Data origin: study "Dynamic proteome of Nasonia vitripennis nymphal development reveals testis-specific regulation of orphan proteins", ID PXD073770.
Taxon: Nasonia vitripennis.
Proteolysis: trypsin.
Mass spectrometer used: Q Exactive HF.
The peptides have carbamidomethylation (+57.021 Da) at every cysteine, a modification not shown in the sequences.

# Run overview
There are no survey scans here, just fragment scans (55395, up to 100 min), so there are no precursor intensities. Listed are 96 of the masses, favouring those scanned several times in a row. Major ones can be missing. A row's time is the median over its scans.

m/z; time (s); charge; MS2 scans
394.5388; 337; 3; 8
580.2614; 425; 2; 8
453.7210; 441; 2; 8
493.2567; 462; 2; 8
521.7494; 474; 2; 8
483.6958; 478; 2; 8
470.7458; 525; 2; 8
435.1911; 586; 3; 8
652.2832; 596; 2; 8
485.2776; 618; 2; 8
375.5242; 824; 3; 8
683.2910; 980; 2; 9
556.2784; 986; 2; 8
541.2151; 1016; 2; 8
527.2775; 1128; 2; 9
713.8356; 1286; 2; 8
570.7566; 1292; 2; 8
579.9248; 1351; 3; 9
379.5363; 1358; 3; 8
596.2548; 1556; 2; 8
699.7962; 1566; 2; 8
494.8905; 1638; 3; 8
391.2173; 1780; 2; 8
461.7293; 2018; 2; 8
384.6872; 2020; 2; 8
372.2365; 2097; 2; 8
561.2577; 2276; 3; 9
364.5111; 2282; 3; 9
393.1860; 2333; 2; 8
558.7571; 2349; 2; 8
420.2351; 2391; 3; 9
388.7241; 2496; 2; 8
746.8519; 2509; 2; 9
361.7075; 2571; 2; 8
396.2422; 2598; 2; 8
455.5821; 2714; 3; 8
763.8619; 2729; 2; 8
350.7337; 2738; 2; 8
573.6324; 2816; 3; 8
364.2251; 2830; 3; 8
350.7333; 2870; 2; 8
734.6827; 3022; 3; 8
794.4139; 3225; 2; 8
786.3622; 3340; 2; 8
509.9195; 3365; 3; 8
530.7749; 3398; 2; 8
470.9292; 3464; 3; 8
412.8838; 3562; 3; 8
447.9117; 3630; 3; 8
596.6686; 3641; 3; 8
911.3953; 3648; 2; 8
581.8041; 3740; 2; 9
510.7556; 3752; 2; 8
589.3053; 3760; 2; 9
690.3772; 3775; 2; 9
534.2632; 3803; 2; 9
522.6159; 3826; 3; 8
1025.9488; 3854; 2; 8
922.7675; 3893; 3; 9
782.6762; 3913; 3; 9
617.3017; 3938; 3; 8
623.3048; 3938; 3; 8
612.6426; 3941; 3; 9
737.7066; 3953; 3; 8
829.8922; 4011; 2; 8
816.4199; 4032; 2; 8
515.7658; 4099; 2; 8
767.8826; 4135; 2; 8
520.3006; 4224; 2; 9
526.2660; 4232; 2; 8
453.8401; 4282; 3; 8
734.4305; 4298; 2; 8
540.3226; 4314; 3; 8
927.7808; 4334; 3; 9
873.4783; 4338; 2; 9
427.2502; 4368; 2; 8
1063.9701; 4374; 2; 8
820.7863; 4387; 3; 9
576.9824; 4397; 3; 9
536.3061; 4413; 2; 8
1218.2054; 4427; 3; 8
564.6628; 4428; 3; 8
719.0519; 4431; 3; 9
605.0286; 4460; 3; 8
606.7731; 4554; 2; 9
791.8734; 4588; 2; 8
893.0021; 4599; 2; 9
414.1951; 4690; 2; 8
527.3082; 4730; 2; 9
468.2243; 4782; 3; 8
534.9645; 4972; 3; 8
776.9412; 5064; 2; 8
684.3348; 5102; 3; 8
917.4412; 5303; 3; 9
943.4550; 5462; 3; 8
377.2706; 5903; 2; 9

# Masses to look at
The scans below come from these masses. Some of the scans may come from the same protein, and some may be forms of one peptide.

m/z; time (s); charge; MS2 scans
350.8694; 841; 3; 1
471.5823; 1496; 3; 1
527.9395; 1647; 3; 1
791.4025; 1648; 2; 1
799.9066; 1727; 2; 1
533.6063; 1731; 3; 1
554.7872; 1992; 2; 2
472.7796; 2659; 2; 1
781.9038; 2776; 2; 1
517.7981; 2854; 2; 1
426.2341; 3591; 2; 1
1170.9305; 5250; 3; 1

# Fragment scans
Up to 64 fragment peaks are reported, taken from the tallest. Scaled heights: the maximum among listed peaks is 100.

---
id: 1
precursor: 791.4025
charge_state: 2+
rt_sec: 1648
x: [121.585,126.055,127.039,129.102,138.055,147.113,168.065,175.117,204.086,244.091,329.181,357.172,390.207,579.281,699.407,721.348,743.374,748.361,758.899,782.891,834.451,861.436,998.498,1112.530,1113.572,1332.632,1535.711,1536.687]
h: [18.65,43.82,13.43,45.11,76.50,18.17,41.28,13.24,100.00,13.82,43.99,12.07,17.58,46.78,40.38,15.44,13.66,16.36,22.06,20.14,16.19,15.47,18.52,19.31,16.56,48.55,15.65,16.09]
Best hit: GGEILNHIQNSSNAK
Probability correct: 0.99
Protein: Tudor domain-containing protein (A0A7M7PYA6)
Interpreted peaks:
- 129.10: y1-H2O
- 329.18: a4
- 782.89: p-NH3++
- 1112.53: y10
- 998.50: y9
- 147.11: y1
- 748.36: y7
- 834.45: b8
- 861.44: y8
- 244.09: b3
- 357.17: b4

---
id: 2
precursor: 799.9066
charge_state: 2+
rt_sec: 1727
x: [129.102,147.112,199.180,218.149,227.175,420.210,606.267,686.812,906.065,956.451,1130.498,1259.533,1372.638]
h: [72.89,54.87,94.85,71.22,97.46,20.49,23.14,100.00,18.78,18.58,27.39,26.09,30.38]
Best hit: IILESSHNVADSDAK
Probability correct: 0.99
Protein: Tudor domain-containing protein (A0A7M7PYA6)
Interpreted peaks:
- 686.81: y13++
- 227.18: b2
- 199.18: a2
- 129.10: y1-H2O
- 218.15: y2
- 147.11: y1
- 1372.64: y13
- 1130.50: y11
- 1259.53: y12
- 606.27: y6
- 420.21: y4
- 956.45: y9

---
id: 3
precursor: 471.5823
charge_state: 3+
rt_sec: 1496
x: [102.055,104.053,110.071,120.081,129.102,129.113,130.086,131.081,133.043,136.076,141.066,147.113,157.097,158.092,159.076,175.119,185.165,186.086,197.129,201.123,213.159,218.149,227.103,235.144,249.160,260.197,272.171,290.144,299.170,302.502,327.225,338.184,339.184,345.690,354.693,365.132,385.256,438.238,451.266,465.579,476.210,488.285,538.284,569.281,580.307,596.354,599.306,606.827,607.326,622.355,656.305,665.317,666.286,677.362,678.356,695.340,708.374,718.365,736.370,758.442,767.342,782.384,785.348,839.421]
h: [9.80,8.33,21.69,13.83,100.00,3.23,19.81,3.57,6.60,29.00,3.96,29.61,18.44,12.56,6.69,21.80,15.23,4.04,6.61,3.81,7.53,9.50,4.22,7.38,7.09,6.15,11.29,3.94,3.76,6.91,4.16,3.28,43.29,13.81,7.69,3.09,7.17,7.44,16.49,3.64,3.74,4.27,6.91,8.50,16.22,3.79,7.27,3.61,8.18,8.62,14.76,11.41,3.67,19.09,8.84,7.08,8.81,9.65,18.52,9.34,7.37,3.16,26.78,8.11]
Best hit: EALREHPELYR
Probability correct: 0.99
Protein: CUB domain-containing protein (103315494, A0A7M7H7Q8)
Interpreted peaks:
- 339.18: y5++
- 136.08: immonium Y
- 175.12: y1
- 110.07: immonium H
- 677.36: y5
- 736.37: b6
- 451.27: y3
- 580.31: y4
- 158.09: y1-NH3
- 102.06: a1
- 718.37: b6-H2O
- 708.37: a6
- 599.31: b5
- 538.28: b9++
- 465.58: p-H2O+++
- 606.83: y9++
- 338.18: y2
- 129.11: immonium R

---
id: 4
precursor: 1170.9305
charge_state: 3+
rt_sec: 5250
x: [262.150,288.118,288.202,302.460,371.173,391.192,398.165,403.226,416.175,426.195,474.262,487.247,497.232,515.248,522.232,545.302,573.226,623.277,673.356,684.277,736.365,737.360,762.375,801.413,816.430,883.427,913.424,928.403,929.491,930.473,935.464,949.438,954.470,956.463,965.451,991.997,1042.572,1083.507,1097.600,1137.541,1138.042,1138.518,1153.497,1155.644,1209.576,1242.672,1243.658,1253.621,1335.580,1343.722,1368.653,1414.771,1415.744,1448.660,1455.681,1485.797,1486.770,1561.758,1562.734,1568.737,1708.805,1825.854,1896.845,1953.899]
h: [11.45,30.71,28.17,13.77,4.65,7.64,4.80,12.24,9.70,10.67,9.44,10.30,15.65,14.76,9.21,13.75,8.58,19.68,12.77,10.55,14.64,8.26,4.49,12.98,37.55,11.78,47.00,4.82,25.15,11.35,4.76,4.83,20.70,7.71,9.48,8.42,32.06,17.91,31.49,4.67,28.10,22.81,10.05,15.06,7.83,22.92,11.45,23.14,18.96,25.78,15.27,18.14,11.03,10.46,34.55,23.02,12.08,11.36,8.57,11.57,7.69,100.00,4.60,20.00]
Best hit: TNIKDMIPALPDEN(deam)IDMLAATSILQQQAADIR
Probability correct: 0.45
Other contenders: TNIKDMIPALPDENIDMLAATSILQQQAADIR via the M+1 peak (0.40)
The extra dalton could be deamidation or an isotope peak.
Protein: V-type proton ATPase subunit H (100121857, A0A7M7LJL1)
Interpreted peaks (best match):
- 816.43: b7
- 1042.57: y9
- 1097.60: b10
- 288.20: y2
- 1343.72: y12
- 929.49: y8
- 1485.80: y14
- 1242.67: y11
- 1414.77: y13
- 1155.64: y10
- 545.30: y5
- 801.41: y7
- 673.36: y6
- 403.23: y3
- 474.26: y4

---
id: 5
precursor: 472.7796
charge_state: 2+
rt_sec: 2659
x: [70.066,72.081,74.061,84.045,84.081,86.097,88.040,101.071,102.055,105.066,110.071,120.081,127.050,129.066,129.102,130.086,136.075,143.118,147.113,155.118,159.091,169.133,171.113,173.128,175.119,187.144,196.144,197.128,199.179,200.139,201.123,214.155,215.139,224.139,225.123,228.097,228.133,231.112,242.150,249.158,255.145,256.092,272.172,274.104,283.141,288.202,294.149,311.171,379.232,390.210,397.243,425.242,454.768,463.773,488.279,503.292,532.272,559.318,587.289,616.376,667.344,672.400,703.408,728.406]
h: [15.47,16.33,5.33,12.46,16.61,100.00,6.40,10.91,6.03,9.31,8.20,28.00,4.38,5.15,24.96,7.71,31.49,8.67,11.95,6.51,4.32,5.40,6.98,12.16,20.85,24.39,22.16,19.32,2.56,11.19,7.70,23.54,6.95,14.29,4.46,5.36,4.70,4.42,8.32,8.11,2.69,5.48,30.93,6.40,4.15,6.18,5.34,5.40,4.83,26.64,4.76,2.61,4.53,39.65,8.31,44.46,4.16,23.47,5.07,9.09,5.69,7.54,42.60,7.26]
Best hit: QLSILSQR
Probability correct: 0.99
Protein: V-type proton ATPase subunit H (100121857, A0A7M7LJL1)
Interpreted peaks:
- 86.10: immonium L/I
- 503.29: y4
- 703.41: y6
- 463.77: p-H2O++
- 390.21: y3
- 214.16: a2
- 175.12: y1
- 224.14: b2-H2O
- 84.05: immonium Q-NH3
- 173.13: internal LS-CO
- 101.07: a1
- 616.38: y5
- 242.15: b2
- 201.12: internal LS
- 311.17: b3-H2O
- 225.12: b2-NH3
- 425.24: b4-NH3

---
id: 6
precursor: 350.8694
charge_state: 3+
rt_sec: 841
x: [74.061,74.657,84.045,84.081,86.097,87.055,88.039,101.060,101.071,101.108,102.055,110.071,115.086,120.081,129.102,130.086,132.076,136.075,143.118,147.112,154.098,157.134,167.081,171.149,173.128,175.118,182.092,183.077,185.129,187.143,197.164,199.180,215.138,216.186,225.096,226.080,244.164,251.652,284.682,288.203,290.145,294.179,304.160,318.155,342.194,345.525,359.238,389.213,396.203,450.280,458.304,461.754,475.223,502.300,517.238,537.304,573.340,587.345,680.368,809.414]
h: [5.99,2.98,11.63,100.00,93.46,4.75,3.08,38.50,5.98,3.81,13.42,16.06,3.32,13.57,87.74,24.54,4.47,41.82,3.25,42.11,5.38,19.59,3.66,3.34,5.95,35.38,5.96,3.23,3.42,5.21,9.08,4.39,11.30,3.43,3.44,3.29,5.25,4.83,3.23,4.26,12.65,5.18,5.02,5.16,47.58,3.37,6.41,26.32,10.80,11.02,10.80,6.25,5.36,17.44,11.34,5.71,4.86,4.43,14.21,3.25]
Best hit: KIETEFRK
Probability correct: 0.95
Protein: Mesencephalic astrocyte-derived neurotrophic factor homolog (A0A7M7GE03)
Interpreted peaks:
- 84.08: immonium K-NH3
- 86.10: immonium L/I
- 129.10: y1-H2O
- 147.11: y1
- 130.09: y1-NH3
- 680.37: y5
- 120.08: immonium F
- 102.06: immonium E
- 84.05: immonium E-H2O
- 450.28: y3
- 396.20: y6-H2O++
- 461.75: y7++
- 74.06: y1++
- 101.11: a1
- 809.41: y6

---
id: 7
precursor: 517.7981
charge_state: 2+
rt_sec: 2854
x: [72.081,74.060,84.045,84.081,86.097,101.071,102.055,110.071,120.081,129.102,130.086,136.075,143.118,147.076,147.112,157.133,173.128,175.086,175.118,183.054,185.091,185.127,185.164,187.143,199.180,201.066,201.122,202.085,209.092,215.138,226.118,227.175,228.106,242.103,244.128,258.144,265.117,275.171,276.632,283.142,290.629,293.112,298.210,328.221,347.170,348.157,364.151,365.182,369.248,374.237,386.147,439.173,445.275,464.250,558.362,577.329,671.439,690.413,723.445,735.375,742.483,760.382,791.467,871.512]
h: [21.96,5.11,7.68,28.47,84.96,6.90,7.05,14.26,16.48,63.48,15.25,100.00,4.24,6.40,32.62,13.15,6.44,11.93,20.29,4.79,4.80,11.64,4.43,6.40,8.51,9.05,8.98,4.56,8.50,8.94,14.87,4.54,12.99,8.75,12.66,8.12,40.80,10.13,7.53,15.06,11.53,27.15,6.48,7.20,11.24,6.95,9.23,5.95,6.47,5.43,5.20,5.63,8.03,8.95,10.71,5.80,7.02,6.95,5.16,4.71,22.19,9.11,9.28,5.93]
Best hit: YEALLAVQK
Probability correct: 0.99
Protein: V-type proton ATPase subunit H (100121857, A0A7M7LJL1)
Interpreted peaks:
- 136.08: immonium Y
- 86.10: immonium L/I
- 129.10: y1-H2O
- 265.12: a2
- 147.11: y1
- 84.08: immonium K-NH3
- 293.11: b2
- 742.48: y7
- 72.08: immonium V
- 130.09: y1-NH3
- 157.13: internal AL-CO
- 185.13: internal AL
- 558.36: y5
- 275.17: y2
- 364.15: b3
- 199.18: internal LL-CO
- 258.14: y2-NH3
- 445.28: y4
- 84.05: immonium E-H2O
- 102.06: immonium E
- 671.44: y6
- 101.07: immonium Q
- 298.21: internal ALL
- 369.25: internal ALLA
- 871.51: y8
- 374.24: y3
- 227.18: internal LL

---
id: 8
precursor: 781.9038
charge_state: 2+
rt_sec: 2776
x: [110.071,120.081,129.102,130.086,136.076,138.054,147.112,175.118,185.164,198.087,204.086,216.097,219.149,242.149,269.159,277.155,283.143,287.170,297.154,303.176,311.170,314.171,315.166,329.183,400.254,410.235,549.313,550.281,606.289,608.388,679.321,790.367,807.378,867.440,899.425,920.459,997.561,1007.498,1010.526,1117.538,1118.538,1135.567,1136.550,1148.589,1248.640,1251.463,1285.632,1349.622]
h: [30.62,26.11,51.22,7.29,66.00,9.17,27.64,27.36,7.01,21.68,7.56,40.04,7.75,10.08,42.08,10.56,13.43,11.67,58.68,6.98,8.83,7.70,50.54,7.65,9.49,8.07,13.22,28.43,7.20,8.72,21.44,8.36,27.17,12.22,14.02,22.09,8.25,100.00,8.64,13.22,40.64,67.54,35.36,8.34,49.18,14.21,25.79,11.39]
Best hit: GGTVIQSIQESTNTK
Probability correct: 0.99
Protein: Tudor domain-containing protein (A0A7M7PYA6)
Interpreted peaks:
- 1007.50: y9
- 297.15: b4-H2O
- 129.10: y1-H2O
- 315.17: b4
- 1248.64: y11
- 1118.54: y10-NH3
- 216.10: b3
- 550.28: y5
- 147.11: y1
- 807.38: y7
- 920.46: y8
- 198.09: b3-H2O
- 679.32: y6
- 1117.54: y10-H2O
- 287.17: a4
- 242.15: internal IQ
- 311.17: internal IQS-H2O
- 410.24: b5-H2O
- 329.18: internal IQS
- 130.09: y1-NH3

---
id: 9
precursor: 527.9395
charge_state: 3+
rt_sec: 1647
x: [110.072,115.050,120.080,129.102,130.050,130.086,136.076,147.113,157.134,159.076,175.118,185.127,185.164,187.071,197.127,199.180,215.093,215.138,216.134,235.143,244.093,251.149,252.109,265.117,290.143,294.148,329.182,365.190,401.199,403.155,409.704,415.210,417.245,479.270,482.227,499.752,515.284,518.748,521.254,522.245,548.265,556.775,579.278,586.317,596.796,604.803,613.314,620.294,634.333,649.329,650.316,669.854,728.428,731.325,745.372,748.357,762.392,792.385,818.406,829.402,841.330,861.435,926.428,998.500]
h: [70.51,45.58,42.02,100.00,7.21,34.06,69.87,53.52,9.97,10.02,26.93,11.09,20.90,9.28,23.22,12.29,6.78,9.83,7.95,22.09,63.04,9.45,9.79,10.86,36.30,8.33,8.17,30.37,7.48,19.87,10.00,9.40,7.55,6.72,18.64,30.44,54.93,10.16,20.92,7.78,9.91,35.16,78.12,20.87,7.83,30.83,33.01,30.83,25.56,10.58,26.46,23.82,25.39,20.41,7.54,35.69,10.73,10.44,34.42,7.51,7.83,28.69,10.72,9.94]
The same neutral mass as scan 1, at another charge and at about the same time. Recurring here: scan 1's b3, y1, y7, y8 and y9.
Best hit: GGEILNHIQNSSNAK
Probability correct: 0.99
Protein: Tudor domain-containing protein (A0A7M7PYA6)
Interpreted peaks:
- 129.10: y1-H2O
- 110.07: immonium H
- 244.09: b3
- 147.11: y1
- 115.05: b2
- 748.36: y7
- 556.78: y10++
- 130.09: y1-NH3
- 613.31: y11++
- 604.80: y11-NH3++
- 620.29: y6
- 499.75: y9++
- 365.19: internal LNH
- 861.44: y8
- 669.85: y12++
- 731.33: y7-NH3
- 403.16: internal NSSN
- 998.50: y9
- 548.27: y10-NH3++
Probable co-eluting peptide: M(ox)QKEITALAPSTM(ox)K, charge 3, m/z 527.61; its peaks: y2 294.15, y4 482.23, y5 579.28, y6 650.32, b7 818.41

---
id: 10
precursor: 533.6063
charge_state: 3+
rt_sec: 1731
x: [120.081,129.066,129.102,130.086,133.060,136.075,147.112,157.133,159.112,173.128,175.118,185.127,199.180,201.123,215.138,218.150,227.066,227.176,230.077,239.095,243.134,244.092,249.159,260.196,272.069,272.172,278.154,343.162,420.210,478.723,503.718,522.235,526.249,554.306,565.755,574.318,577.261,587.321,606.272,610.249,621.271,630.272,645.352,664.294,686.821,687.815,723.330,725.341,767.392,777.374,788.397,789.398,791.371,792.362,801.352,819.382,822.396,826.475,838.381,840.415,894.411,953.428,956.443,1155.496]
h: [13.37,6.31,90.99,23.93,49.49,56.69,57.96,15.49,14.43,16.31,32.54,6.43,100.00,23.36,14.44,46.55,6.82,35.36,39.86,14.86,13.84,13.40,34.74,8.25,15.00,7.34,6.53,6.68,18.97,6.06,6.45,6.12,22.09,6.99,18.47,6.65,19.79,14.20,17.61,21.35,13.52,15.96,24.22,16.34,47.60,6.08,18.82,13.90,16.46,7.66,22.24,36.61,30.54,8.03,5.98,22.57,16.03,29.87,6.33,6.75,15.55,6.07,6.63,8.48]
The same neutral mass as scan 2, at another charge and at about the same time. Recurring here: scan 2's b2, y1, y2, y4, y6, y9 and y13++.
Best hit: IILESSHNVADSDAK
Probability correct: 0.99
Protein: Tudor domain-containing protein (A0A7M7PYA6)
Interpreted peaks:
- 199.18: a2
- 129.10: y1-H2O
- 147.11: y1
- 686.82: y13++
- 218.15: y2
- 227.18: b2
- 130.09: y1-NH3
- 201.12: y2-NH3
- 819.38: y8
- 420.21: y4
- 565.76: y11++
- 606.27: y6
- 630.27: y12++
- 621.27: y12-H2O++
- 956.44: y9
- 522.24: y10++
- 478.72: y9++

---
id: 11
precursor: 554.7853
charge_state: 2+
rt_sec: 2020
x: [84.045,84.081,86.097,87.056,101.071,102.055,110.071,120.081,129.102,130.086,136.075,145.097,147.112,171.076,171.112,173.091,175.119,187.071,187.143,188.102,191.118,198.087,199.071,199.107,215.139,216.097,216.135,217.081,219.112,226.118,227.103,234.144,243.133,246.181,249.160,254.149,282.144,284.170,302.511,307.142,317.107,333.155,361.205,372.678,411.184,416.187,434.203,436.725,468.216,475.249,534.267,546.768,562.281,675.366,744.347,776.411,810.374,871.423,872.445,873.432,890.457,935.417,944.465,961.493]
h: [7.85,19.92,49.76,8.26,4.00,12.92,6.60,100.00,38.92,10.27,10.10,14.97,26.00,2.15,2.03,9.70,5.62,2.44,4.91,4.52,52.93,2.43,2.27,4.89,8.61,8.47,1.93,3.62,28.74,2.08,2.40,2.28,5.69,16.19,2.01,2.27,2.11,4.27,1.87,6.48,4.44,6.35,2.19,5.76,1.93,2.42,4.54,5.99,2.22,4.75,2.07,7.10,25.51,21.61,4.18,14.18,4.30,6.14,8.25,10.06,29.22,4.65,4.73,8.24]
Best hit: FANTLSNDVK
Probability correct: 0.99
Protein: Mesencephalic astrocyte-derived neurotrophic factor homolog (A0A7M7GE03)
Interpreted peaks:
- 120.08: immonium F
- 191.12: a2
- 86.10: immonium L/I
- 129.10: y1-H2O
- 890.46: y8
- 219.11: b2
- 147.11: y1
- 562.28: y5
- 675.37: y6
- 84.08: immonium K-NH3
- 246.18: y2
- 776.41: y7
- 130.09: y1-NH3
- 873.43: y8-NH3
- 215.14: internal TL
- 216.10: internal NT
- 87.06: immonium N
- 872.45: y8-H2O
- 961.49: y9
- 333.16: b3
- 436.73: y8-H2O++
- 187.14: internal TL-CO
- 475.25: y4
- 434.20: b4
- 188.10: internal NT-CO
- 317.11: internal SND
- 198.09: internal NT-H2O
- 361.21: y3

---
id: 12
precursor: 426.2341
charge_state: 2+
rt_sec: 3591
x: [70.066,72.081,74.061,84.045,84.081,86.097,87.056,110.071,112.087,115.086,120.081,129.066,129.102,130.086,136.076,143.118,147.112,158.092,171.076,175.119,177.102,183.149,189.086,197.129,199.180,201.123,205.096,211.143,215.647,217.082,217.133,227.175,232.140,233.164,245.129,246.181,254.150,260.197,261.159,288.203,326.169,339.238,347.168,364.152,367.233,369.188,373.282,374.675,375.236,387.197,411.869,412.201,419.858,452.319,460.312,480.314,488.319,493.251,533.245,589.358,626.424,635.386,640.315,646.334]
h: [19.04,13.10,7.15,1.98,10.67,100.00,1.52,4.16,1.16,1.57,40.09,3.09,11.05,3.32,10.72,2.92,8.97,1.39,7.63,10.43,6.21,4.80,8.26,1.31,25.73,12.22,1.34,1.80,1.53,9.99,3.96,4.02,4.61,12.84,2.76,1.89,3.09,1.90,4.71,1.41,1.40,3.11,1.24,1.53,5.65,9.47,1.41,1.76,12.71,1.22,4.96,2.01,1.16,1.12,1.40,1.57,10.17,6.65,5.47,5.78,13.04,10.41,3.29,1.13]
Best hit: TDFLSLR
Probability correct: 0.99
Protein: Tudor domain-containing protein (A0A7M7PYA6)
Interpreted peaks:
- 86.10: immonium L/I
- 120.08: immonium F
- 233.16: internal FL-CO
- 375.24: y3
- 201.12: internal LS
- 175.12: y1
- 635.39: y5
- 488.32: y4
- 217.08: b2
- 189.09: a2
- 74.06: a1
- 261.16: internal FL
- 364.15: b3
- 288.20: y2
- 158.09: y1-NH3
- 112.09: immonium R-NH3

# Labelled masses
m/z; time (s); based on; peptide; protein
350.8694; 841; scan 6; KIETEFRK; Mesencephalic astrocyte-derived neurotrophic factor homolog (A0A7M7GE03)
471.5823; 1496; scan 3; EALREHPELYR; CUB domain-containing protein (A0A7M7H7Q8)
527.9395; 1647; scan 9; GGEILNHIQNSSNAK; Tudor domain-containing protein (A0A7M7PYA6)
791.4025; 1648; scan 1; GGEILNHIQNSSNAK; Tudor domain-containing protein (A0A7M7PYA6)
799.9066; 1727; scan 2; IILESSHNVADSDAK; Tudor domain-containing protein (A0A7M7PYA6)
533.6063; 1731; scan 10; IILESSHNVADSDAK; Tudor domain-containing protein (A0A7M7PYA6)
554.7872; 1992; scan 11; FANTLSNDVK; Mesencephalic astrocyte-derived neurotrophic factor homolog (A0A7M7GE03)
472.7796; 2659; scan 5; QLSILSQR; V-type proton ATPase subunit H (A0A7M7LJL1)
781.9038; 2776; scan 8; GGTVIQSIQESTNTK; Tudor domain-containing protein (A0A7M7PYA6)
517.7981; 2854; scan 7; YEALLAVQK; V-type proton ATPase subunit H (A0A7M7LJL1)
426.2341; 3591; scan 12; TDFLSLR; Tudor domain-containing protein (A0A7M7PYA6)
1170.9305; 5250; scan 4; TNIKDMIPALPDEN(deam)IDMLAATSILQQQAADIR (uncertain); V-type proton ATPase subunit H (A0A7M7LJL1)

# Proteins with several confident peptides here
- Scans 1, 2, 8, 9, 10 and 12: 4 peptides of Tudor domain-containing protein (A0A7M7PYA6). These scans cover residues 66-80, 141-170 and 351-357 of its 582 residues.
- Scans 4, 5 and 7: 3 peptides of V-type proton ATPase subunit H (100121857, A0A7M7LJL1). These scans cover residues 5-36, 307-314 and 440-448 of its 484 residues.
- Scans 6 and 11: 2 peptides of Mesencephalic astrocyte-derived neurotrophic factor homolog (A0A7M7GE03). These scans cover residues 36-45 and 50-57 of its 174 residues.